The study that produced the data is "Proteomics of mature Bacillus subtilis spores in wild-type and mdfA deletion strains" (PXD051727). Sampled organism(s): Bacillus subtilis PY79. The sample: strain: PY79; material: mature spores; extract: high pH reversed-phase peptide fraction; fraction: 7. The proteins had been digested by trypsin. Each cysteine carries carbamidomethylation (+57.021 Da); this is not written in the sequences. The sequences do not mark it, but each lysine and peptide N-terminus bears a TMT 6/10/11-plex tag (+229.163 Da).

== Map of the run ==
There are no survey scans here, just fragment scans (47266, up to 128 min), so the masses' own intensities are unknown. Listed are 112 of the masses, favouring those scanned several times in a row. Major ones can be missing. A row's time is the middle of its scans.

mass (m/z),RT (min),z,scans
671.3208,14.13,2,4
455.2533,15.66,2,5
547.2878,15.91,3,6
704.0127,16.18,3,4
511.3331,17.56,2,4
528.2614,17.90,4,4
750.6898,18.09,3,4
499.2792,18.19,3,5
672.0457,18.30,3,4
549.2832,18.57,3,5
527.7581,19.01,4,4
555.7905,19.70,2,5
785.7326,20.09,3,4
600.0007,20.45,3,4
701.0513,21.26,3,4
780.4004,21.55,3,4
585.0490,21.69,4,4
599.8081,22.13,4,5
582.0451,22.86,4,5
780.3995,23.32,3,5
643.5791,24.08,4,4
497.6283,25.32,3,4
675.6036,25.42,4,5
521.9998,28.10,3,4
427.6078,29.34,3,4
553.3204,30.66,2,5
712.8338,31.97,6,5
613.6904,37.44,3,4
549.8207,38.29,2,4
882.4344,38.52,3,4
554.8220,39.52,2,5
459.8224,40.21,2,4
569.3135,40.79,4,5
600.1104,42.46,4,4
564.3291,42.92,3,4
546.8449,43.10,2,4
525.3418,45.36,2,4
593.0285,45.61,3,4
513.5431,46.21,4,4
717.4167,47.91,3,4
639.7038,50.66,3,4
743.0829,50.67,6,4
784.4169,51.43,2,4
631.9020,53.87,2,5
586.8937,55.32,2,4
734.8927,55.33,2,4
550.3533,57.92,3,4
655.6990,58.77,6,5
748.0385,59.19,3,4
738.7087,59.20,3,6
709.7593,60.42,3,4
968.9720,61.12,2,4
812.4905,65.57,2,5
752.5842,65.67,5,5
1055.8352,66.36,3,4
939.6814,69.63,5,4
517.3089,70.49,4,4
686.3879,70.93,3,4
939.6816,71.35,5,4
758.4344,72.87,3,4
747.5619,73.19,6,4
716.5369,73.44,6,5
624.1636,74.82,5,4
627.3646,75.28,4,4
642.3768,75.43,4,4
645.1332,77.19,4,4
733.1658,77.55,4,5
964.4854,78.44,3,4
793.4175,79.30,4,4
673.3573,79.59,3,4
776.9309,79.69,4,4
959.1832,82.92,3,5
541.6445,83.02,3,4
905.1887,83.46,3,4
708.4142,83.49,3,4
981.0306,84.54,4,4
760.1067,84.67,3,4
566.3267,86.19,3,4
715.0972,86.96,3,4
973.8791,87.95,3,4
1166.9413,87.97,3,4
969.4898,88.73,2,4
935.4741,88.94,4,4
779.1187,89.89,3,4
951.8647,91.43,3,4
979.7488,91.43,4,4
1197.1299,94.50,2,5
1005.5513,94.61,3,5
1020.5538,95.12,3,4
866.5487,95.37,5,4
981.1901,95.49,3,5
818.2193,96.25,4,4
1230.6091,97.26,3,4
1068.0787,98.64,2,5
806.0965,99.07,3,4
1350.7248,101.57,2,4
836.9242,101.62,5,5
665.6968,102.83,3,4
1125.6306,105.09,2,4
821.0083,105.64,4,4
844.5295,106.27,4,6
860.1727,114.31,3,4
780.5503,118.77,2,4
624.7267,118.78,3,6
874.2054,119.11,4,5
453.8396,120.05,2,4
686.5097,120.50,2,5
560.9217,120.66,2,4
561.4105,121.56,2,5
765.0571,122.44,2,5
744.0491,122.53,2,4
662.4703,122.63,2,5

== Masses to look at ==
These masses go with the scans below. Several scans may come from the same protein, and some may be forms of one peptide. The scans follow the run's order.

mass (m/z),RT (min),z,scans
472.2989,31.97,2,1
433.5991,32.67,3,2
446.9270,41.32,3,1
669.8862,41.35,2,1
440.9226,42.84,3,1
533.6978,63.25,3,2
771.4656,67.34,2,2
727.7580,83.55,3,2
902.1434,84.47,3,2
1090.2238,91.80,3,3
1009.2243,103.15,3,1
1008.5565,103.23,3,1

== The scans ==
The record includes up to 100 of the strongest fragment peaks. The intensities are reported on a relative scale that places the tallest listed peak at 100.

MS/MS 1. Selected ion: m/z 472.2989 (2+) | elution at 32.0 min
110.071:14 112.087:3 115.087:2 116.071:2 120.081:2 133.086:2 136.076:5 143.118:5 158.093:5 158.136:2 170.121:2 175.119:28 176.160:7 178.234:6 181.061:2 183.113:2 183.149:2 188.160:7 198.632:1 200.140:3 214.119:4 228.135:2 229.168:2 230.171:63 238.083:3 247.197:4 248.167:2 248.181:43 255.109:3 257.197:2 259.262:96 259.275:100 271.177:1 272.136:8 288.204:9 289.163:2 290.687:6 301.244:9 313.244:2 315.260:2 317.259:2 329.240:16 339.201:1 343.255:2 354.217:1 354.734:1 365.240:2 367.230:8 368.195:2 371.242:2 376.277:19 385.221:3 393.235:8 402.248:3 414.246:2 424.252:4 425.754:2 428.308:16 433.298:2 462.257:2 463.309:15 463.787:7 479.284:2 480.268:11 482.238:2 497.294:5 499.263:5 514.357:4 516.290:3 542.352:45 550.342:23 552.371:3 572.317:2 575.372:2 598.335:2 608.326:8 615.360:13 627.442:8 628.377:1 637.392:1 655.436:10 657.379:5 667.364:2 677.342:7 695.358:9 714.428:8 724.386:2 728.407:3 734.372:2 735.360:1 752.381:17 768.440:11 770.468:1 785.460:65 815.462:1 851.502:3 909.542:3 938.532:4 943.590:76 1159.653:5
Best match: LGAAINR
Match probability: 0.45
Also possible: none
Peak assignments:
175.119 → y1
289.163 → y2
402.248 → y3
343.255 → b1
542.352 → b4
655.436 → b5
158.093 → y1-NH3
272.136 → y2-NH3
385.221 → y3-NH3
315.260 → a1
514.357 → a4
627.442 → a5
463.787 → prec-NH3++
943.590 → prec
112.087 → Imm-R-NH3
230.171 → whole tag

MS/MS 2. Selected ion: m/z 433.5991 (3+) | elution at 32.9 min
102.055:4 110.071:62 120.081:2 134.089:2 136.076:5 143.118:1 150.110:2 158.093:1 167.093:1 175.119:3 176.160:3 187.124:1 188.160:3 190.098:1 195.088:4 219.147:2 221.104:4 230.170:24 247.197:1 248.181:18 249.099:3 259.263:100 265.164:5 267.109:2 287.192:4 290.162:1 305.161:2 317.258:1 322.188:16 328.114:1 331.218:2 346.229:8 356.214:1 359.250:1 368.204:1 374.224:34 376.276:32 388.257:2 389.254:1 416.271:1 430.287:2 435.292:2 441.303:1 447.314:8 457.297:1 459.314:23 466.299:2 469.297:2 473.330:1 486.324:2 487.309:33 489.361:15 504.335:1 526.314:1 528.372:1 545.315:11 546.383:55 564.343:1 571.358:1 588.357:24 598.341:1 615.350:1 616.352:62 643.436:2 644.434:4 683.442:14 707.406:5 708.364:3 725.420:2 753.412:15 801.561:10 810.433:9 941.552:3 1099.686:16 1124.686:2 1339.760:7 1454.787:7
Best match: GSIEHGLK
Match probability: 0.99
Also possible: none
Peak assignments:
376.276 → y1
489.361 → y2
546.383 → y3
683.442 → y4
287.192 → b1
374.224 → b2
487.309 → b3
616.352 → b4
753.412 → b5
810.433 → b6
359.250 → y1-NH3
528.372 → y3-H2O
356.214 → b2-H2O
469.297 → b3-H2O
598.341 → b4-H2O
368.204 → b5-H2O++
346.229 → a2
459.314 → a3
588.357 → a4
725.420 → a5
167.093 → internal HG-CO
195.088 → internal HG
249.099 → internal EH-H2O
267.109 → internal EH
102.055 → Imm-E
110.071 → Imm-H
230.170 → whole tag

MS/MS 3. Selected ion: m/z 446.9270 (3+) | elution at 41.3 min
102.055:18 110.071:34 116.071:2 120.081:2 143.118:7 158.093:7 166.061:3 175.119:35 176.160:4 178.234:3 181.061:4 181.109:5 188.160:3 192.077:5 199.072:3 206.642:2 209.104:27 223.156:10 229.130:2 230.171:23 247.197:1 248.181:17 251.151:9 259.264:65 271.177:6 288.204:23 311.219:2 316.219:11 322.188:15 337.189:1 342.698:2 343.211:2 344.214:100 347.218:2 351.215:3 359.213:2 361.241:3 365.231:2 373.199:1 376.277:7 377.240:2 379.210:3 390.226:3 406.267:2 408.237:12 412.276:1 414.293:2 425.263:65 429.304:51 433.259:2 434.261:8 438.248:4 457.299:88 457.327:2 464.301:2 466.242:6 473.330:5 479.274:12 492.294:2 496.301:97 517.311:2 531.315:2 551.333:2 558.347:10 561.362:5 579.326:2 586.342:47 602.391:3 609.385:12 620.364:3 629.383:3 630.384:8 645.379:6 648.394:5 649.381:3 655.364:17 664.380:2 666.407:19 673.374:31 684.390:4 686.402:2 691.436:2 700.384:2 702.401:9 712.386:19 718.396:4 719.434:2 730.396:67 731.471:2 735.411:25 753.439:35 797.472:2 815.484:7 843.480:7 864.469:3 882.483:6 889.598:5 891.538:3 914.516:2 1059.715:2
Best match: NIESGIAHIR
Match probability: 0.99
Also possible: none
Peak assignments:
175.119 → y1
288.204 → y2
425.263 → y3
496.301 → y4
609.385 → y5
666.407 → y6
753.439 → y7
882.483 → y8
344.214 → b1
457.299 → b2
586.342 → b3
673.374 → b4
730.396 → b5
843.480 → b6
914.516 → b7
158.093 → y1-NH3
271.177 → y2-NH3
408.237 → y3-NH3
479.274 → y4-NH3
649.381 → y6-NH3
864.469 → y8-H2O
655.364 → b4-H2O
712.386 → b5-H2O
316.219 → a1
429.304 → a2
558.347 → a3
645.379 → a4
702.401 → a5
815.484 → a6
181.109 → internal AH-CO
209.104 → internal AH
223.156 → internal HI-CO
251.151 → internal HI
322.188 → internal IAH
379.210 → internal GIAH
102.055 → Imm-E
110.071 → Imm-H
230.171 → whole tag

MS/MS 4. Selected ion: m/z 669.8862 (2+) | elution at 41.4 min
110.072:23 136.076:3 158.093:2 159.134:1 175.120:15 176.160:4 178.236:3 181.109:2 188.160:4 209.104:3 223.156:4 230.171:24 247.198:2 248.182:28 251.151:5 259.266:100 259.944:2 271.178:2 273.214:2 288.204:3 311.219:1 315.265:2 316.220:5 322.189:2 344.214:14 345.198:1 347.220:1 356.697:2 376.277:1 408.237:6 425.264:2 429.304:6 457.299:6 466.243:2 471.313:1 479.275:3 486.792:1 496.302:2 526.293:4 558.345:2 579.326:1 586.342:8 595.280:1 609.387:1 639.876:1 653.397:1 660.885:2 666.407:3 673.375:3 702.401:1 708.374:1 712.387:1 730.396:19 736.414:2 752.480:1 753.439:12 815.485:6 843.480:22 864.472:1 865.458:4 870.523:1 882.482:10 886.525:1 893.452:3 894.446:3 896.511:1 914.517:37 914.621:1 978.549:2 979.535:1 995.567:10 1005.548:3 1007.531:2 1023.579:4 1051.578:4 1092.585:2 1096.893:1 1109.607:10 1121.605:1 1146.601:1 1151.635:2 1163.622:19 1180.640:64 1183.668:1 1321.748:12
Same neutral mass as scan 3, in a different charge state and at about the same time. Shared peaks include that scan's y1, y2, y3, y4, y5, y6, y7 and y8.
Best match: NIESGIAHIR
Match probability: 0.99
Also possible: none
Peak assignments:
175.120 → y1
288.204 → y2
425.264 → y3
496.302 → y4
609.387 → y5
666.407 → y6
753.439 → y7
882.482 → y8
995.567 → y9
344.214 → b1
457.299 → b2
586.342 → b3
673.375 → b4
730.396 → b5
843.480 → b6
914.517 → b7
1051.578 → b8
526.293 → b8++
158.093 → y1-NH3
271.178 → y2-NH3
408.237 → y3-NH3
479.275 → y4-NH3
736.414 → y7-NH3
864.472 → y8-H2O
865.458 → y8-NH3
978.549 → y9-NH3
712.387 → b5-H2O
896.511 → b7-H2O
316.220 → a1
429.304 → a2
558.345 → a3
702.401 → a5
815.485 → a6
886.525 → a7
1023.579 → a8
660.885 → prec-H2O++
181.109 → internal AH-CO
209.104 → internal AH
223.156 → internal HI-CO
251.151 → internal HI
322.189 → internal IAH
110.072 → Imm-H
230.171 → whole tag

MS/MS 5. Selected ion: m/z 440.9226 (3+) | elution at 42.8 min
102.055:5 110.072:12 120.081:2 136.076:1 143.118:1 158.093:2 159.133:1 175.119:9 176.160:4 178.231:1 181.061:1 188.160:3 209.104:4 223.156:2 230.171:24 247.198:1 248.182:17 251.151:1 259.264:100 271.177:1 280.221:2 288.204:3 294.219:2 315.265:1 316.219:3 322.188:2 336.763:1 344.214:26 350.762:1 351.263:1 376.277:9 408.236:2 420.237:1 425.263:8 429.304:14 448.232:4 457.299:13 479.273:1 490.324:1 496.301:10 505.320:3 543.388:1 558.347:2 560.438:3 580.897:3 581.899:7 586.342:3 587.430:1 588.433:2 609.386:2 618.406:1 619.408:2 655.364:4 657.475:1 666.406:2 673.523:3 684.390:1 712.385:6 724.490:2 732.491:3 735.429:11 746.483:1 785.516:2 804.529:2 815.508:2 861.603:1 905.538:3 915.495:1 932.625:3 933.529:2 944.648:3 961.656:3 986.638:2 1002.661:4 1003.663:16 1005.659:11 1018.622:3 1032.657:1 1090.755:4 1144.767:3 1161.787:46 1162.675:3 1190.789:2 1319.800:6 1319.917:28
Compared with scan 4, this peptide measures about 18.01 Da lighter. Recurring here: that scan's b2, b3, y1, y2, y3, y4, y5 and y6. Shifted by that mass: scan 4's b4 to 655.364, b5 to 712.385, y7 to 735.429.
Best match: NIES[-18.0106]GIAHIR
Match probability: 0.90
Also possible: none
Peak assignments:
175.119 → y1
288.204 → y2
425.263 → y3
496.301 → y4
609.386 → y5
666.406 → y6
735.429 → y7
344.214 → b1
457.299 → b2
586.342 → b3
655.364 → b4
712.385 → b5
158.093 → y1-NH3
271.177 → y2-NH3
408.236 → y3-NH3
479.273 → y4-NH3
316.219 → a1
429.304 → a2
558.347 → a3
684.390 → a5
322.188 → internal IAH
102.055 → Imm-E
110.072 → Imm-H
230.171 → whole tag

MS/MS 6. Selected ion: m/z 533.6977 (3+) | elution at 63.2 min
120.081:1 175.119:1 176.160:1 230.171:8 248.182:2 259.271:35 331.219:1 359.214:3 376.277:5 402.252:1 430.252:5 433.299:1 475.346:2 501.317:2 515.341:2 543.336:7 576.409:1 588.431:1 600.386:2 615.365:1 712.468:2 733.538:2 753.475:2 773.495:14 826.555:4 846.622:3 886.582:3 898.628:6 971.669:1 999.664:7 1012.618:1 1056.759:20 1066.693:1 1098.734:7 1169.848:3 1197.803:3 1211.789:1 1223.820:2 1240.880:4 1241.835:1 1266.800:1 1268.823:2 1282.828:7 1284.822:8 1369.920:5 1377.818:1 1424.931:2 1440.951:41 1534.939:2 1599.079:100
Best match: EALPLLKK
Match probability: 0.99
Also possible: none
Peak assignments:
376.277 → y1
733.538 → y2
846.622 → y3
1056.759 → y5
1169.848 → y6
1240.880 → y7
359.214 → b1
430.252 → b2
543.336 → b3
753.475 → b5
1223.820 → b7
331.219 → a1
515.341 → a3
1599.079 → prec
230.171 → whole tag
Probable second peptide in the scan: KADILVVAVGR/3 at m/z 533.68, with y1 175.119, y5 501.317, y6 600.386, b3 773.495, y8 826.555, b4 886.582, b5 999.664, y10 1012.618, b6 1098.734, b7 1197.803, b10 1424.931

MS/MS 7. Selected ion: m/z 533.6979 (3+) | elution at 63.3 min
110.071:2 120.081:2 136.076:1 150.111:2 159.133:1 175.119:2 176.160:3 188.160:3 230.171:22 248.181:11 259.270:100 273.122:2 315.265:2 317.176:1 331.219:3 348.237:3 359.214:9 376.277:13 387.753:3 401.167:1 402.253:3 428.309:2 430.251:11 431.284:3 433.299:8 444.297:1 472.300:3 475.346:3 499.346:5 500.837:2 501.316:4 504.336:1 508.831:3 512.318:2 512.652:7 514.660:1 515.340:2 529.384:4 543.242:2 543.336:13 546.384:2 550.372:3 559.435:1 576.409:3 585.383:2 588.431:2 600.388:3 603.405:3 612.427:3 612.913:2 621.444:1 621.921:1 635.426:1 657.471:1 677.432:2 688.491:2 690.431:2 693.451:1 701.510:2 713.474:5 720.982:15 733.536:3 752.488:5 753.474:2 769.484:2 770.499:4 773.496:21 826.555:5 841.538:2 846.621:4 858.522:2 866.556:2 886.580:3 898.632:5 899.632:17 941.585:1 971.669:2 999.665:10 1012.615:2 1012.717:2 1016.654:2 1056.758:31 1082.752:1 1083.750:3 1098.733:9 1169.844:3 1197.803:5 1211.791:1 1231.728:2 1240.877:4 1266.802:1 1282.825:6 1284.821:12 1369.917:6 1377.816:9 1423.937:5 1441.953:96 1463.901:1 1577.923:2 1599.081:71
Same precursor as scan 6 and at about the same time. Shared peaks include that scan's b3, b5, y1, y2, y3, y5, y6 and y7.
Best match: EALPLLKK
Match probability: 0.99
Also possible: none
Peak assignments:
376.277 → y1
733.536 → y2
846.621 → y3
1056.758 → y5
1169.844 → y6
1240.877 → y7
359.214 → b1
430.251 → b2
543.336 → b3
753.474 → b5
866.556 → b6
612.427 → y7-NH3++
603.405 → b7-H2O++
331.219 → a1
402.253 → a2
515.340 → a3
1599.081 → prec
230.171 → whole tag
Probable second peptide in the scan: KADILVVAVGR/3 at m/z 533.68, with y1 175.119, y5 501.316, y6 600.388, y7 713.474, b3 773.496, y8 826.555, b4 886.580, y9 941.585, b5 999.665, y10 1012.615, b6 1098.733, b7 1197.803

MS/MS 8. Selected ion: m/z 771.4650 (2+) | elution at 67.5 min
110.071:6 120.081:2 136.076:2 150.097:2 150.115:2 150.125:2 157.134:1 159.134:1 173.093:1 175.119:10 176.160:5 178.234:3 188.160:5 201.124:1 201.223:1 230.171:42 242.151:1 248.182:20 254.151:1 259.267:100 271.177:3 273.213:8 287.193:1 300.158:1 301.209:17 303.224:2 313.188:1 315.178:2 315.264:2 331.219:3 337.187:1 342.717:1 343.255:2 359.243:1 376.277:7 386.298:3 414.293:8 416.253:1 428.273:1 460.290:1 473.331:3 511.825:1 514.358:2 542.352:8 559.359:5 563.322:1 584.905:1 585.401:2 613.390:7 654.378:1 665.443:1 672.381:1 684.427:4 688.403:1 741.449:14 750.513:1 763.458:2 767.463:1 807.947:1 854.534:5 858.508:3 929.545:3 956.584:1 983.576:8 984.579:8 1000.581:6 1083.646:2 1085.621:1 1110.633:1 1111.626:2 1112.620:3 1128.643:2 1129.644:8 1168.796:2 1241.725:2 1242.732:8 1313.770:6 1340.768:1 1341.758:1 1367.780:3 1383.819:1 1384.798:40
Best match: ALQAAGLEVTAIR
Match probability: 0.99
Also possible: none
Peak assignments:
175.119 → y1
359.243 → y3
460.290 → y4
559.359 → y5
688.403 → y6
858.508 → y8
929.545 → y9
1000.581 → y10
1128.643 → y11
1241.725 → y12
301.209 → b1
414.293 → b2
542.352 → b3
613.390 → b4
684.427 → b5
741.449 → b6
854.534 → b7
983.576 → b8
271.177 → y2-NH3
1110.633 → y11-H2O
273.213 → a1
386.298 → a2
514.358 → a3
242.151 → internal AGL
300.158 → internal GLE
313.188 → internal LQA
230.171 → whole tag
984.579 → b8 iso1

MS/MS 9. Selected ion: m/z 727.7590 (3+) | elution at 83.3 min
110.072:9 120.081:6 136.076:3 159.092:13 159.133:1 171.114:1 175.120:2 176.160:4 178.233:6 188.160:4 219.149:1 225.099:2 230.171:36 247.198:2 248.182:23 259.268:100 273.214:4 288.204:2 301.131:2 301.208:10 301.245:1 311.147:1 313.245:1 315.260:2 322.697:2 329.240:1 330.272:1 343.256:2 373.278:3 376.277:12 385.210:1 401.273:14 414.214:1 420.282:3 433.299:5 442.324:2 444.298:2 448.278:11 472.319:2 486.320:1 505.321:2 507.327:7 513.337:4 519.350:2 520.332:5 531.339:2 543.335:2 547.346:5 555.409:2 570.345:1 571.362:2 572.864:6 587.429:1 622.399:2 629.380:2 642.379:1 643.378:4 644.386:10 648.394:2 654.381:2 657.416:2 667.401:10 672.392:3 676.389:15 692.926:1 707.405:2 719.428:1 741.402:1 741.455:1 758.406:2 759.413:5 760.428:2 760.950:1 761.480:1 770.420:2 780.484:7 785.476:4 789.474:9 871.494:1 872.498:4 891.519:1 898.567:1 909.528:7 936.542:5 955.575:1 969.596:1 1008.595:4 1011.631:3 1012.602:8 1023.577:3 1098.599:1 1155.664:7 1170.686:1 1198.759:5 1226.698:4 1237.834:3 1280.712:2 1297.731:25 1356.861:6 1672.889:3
Best match: unidentified

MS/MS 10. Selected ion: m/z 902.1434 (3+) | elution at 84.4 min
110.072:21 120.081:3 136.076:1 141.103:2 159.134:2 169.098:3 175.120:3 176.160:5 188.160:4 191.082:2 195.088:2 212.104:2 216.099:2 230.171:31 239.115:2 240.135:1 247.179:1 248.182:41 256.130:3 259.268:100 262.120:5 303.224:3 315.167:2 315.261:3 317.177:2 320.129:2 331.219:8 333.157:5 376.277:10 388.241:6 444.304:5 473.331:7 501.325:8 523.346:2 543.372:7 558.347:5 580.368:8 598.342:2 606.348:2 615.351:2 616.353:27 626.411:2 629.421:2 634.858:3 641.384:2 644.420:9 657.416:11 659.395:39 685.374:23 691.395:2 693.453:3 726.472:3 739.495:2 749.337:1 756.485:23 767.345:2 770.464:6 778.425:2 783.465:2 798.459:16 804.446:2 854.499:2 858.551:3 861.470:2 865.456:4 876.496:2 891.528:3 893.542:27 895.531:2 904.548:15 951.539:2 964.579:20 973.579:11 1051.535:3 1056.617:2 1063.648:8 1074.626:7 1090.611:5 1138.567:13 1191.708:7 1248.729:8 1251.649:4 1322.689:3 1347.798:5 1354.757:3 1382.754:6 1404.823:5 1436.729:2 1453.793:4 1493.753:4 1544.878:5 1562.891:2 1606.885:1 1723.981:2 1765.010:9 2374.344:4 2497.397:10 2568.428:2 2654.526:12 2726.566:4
Best match: TIVTITDTHGNAISWSSAGALGFR
Match probability: 0.99
Also possible: none
Peak assignments:
175.120 → y1
691.395 → y7
778.425 → y8
865.456 → y9
1051.535 → y10
1138.567 → y11
1251.649 → y12
1322.689 → y13
1436.729 → y14
1493.753 → y15
331.219 → b1
444.304 → b2
543.372 → b3
644.420 → b4
858.551 → b6
973.579 → b7
1074.626 → b8
606.348 → b9++
634.858 → b10++
1382.754 → b11
1453.793 → b12
626.411 → b4-H2O
739.495 → b5-H2O
1056.617 → b8-H2O
303.224 → a1
1354.757 → a11
110.072 → Imm-H
120.081 → Imm-F
230.171 → whole tag

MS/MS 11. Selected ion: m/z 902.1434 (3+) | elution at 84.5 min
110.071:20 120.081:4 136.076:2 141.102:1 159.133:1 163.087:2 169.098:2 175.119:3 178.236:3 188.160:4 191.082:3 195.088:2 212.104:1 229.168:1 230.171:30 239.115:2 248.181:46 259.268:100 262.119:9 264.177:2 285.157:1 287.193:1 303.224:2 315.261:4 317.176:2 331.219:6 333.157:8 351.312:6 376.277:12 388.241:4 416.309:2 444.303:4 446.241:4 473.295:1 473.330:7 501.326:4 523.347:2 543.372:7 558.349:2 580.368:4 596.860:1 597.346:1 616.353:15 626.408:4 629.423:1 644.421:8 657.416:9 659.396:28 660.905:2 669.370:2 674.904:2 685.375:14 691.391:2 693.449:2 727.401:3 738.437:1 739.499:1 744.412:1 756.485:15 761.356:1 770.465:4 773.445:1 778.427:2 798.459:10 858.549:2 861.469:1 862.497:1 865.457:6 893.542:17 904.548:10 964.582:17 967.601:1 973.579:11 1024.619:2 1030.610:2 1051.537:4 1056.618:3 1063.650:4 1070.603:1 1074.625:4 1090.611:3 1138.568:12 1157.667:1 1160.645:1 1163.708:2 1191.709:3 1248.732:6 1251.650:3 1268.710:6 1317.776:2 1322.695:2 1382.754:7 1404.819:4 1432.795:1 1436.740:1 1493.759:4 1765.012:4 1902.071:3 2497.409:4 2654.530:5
The same precursor as scan 10 and at about the same time. Shared peaks include scan 10's y8, y9, y10, y11, y12, y13, y14 and y15.
Best match: TIVTITDTHGNAISWSSAGALGFR
Match probability: 0.99
Also possible: none
Peak assignments:
175.119 → y1
691.391 → y7
778.427 → y8
865.457 → y9
1051.537 → y10
1138.568 → y11
1251.650 → y12
1322.695 → y13
1436.740 → y14
1493.759 → y15
331.219 → b1
444.303 → b2
543.372 → b3
644.421 → b4
858.549 → b6
973.579 → b7
1074.625 → b8
1268.710 → b10
1382.754 → b11
727.401 → b12++
626.408 → b4-H2O
739.499 → b5-H2O
1056.618 → b8-H2O
597.346 → b9-H2O++
303.224 → a1
416.309 → a2
110.071 → Imm-H
120.081 → Imm-F
230.171 → whole tag

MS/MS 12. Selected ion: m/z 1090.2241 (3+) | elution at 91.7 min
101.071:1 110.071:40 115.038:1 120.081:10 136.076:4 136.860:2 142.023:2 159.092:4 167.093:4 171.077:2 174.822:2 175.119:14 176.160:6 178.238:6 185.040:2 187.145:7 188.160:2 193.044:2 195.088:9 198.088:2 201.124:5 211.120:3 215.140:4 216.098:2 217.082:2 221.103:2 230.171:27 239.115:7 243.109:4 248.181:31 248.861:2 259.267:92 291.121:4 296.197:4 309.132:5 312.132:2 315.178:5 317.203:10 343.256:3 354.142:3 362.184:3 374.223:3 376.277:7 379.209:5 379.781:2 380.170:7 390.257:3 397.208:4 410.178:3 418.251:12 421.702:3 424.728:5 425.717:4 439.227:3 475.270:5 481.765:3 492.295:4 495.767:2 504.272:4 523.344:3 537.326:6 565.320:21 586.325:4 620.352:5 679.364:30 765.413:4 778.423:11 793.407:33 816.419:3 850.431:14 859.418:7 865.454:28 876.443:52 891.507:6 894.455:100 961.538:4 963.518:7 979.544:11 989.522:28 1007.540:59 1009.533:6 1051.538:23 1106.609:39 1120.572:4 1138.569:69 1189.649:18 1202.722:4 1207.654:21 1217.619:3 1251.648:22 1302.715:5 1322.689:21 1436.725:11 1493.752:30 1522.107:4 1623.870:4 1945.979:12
Best match: STFNNTIVTITDTHGNAISWSSAGALGFR with an M+1 precursor
Match probability: 0.99
Also possible: none
Peak assignments:
175.119 → y1
379.209 → y3
492.295 → y4
620.352 → y6
778.423 → y8
865.454 → y9
1051.538 → y10
1138.569 → y11
1251.648 → y12
1322.689 → y13
1436.725 → y14
1493.752 → y15
317.203 → b1
418.251 → b2
565.320 → b3
679.364 → b4
793.407 → b5
894.455 → b6
1007.540 → b7
1106.609 → b8
1207.654 → b9
1945.979 → b16
362.184 → y3-NH3
475.270 → y4-NH3
876.443 → b6-H2O
989.522 → b7-H2O
1189.649 → b9-H2O
390.257 → a2
537.326 → a3
765.413 → a5
979.544 → a7
167.093 → internal HG-CO
187.145 → internal TI-CO
195.088 → internal HG
198.088 → internal NT-H2O
201.124 → internal VT
211.120 → internal TH-CO
215.140 → internal TI
216.098 → internal NT
217.082 → internal TD
221.103 → internal TH-H2O
239.115 → internal TH
243.109 → internal GNA
309.132 → internal HGN
354.142 → internal DTH
380.170 → internal HGNA
410.178 → internal THGN
110.071 → Imm-H
120.081 → Imm-F
159.092 → Imm-W
230.171 → whole tag

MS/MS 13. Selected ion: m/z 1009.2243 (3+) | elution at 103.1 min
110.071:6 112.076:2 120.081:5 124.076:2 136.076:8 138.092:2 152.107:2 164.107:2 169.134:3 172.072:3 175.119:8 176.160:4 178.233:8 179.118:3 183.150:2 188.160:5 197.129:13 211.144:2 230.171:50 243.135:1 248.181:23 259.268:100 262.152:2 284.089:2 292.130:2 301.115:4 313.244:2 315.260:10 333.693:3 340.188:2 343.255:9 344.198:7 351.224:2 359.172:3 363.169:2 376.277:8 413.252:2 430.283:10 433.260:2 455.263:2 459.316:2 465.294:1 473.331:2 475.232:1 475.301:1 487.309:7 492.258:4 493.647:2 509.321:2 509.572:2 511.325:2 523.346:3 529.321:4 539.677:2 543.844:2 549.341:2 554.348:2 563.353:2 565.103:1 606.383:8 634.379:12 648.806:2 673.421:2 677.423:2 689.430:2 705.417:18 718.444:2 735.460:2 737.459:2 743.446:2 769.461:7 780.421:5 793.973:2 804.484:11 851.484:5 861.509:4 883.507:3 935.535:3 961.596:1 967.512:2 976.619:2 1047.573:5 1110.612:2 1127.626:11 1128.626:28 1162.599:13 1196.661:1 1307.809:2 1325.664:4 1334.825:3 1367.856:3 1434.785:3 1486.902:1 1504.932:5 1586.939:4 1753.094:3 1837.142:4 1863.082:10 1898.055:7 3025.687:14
Best match: LSGFAVGADDYITKPFNPLELAAR with an M+2 precursor
Match probability: 0.75
Also possible: LSGFAVGADDYITKPFN[+0.9840]PLELAAR with an M+1 precursor (prob. 0.20)
The extra dalton could be deamidation or an isotope peak.
Peak assignments, assuming the first:
175.119 → y1
769.461 → y7
883.507 → y8
1127.626 → y10
1110.612 → y18++
343.255 → b1
430.283 → b2
487.309 → b3
634.379 → b4
705.417 → b5
804.484 → b6
861.509 → b7
1047.573 → b9
1162.599 → b10
1325.664 → b11
413.252 → y4-NH3
315.260 → a1
459.316 → a3
606.383 → a4
677.423 → a5
292.130 → internal SGF
340.188 → internal PLE
359.172 → internal PFN
363.169 → internal SGFA
735.460 → internal YITK
120.081 → Imm-F
136.076 → Imm-Y
230.171 → whole tag
1128.626 → y10 iso1

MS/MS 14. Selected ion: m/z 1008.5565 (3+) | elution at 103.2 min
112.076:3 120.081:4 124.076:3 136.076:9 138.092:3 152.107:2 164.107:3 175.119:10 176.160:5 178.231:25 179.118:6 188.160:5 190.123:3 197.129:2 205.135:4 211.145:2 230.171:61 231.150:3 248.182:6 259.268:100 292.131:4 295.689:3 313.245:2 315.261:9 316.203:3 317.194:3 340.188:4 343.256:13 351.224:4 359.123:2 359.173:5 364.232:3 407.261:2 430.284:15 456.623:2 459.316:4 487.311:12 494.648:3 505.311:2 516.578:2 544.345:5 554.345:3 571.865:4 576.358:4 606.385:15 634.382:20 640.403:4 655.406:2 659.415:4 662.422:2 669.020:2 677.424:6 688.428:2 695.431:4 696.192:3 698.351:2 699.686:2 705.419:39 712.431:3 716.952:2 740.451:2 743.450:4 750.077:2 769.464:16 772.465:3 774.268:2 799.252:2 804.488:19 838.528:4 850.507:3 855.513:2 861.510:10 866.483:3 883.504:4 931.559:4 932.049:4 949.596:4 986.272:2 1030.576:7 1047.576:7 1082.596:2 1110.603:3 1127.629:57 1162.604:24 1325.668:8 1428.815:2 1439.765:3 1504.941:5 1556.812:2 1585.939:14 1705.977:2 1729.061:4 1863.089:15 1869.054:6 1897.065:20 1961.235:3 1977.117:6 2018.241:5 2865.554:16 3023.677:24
Best match: LSGFAVGADDYITKPFNPLELAAR
Match probability: 0.99
Also possible: none
Peak assignments:
175.119 → y1
317.194 → y3
769.464 → y7
883.504 → y8
1030.576 → y9
1127.629 → y10
1585.939 → y12
1977.117 → y15
1110.603 → y18++
343.256 → b1
487.311 → b3
634.382 → b4
705.419 → b5
804.488 → b6
861.510 → b7
1047.576 → b9
1162.604 → b10
1325.668 → b11
1897.065 → b14
866.483 → y8-NH3
315.261 → a1
459.316 → a3
606.385 → a4
677.424 → a5
3023.677 → prec
211.145 → internal PL
292.131 → internal SGF
340.188 → internal PLE
359.123 → internal GADD
359.173 → internal PFN
698.351 → internal PFNPLE
120.081 → Imm-F
136.076 → Imm-Y
230.171 → whole tag

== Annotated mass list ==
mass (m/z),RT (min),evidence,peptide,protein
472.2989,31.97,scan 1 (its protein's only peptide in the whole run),LGAAINR (only a guess),"yunE, if the peptide is right (rests on one peptide)"
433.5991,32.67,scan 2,GSIEHGLK,rpsK
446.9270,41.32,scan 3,NIESGIAHIR,rpsK
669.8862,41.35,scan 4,NIESGIAHIR,rpsK
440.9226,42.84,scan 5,NIES[-18.0106]GIAHIR,rpsK
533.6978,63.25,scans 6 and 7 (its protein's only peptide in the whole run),EALPLLKK,ypiA (rests on one peptide)
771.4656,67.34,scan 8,ALQAAGLEVTAIR,rpsK
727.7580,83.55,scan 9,not assigned,-
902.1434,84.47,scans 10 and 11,TIVTITDTHGNAISWSSAGALGFR,rpsK
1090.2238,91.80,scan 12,STFNNTIVTITDTHGNAISWSSAGALGFR with an M+1 precursor,rpsK
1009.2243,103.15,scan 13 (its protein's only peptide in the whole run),LSGFAVGADDYITKPFNPLELAAR with an M+2 precursor (uncertain),yvrH (rests on one peptide)
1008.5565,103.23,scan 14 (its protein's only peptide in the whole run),LSGFAVGADDYITKPFNPLELAAR,yvrH (rests on one peptide)

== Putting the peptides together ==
- Scans 2, 3, 4, 5, 8, 10, 11 and 12: 5 peptides of Small ribosomal subunit protein uS11 (rpsK, P04969). These scans cover residues 17-55, 75-82 and 101-113 of its 131 residues.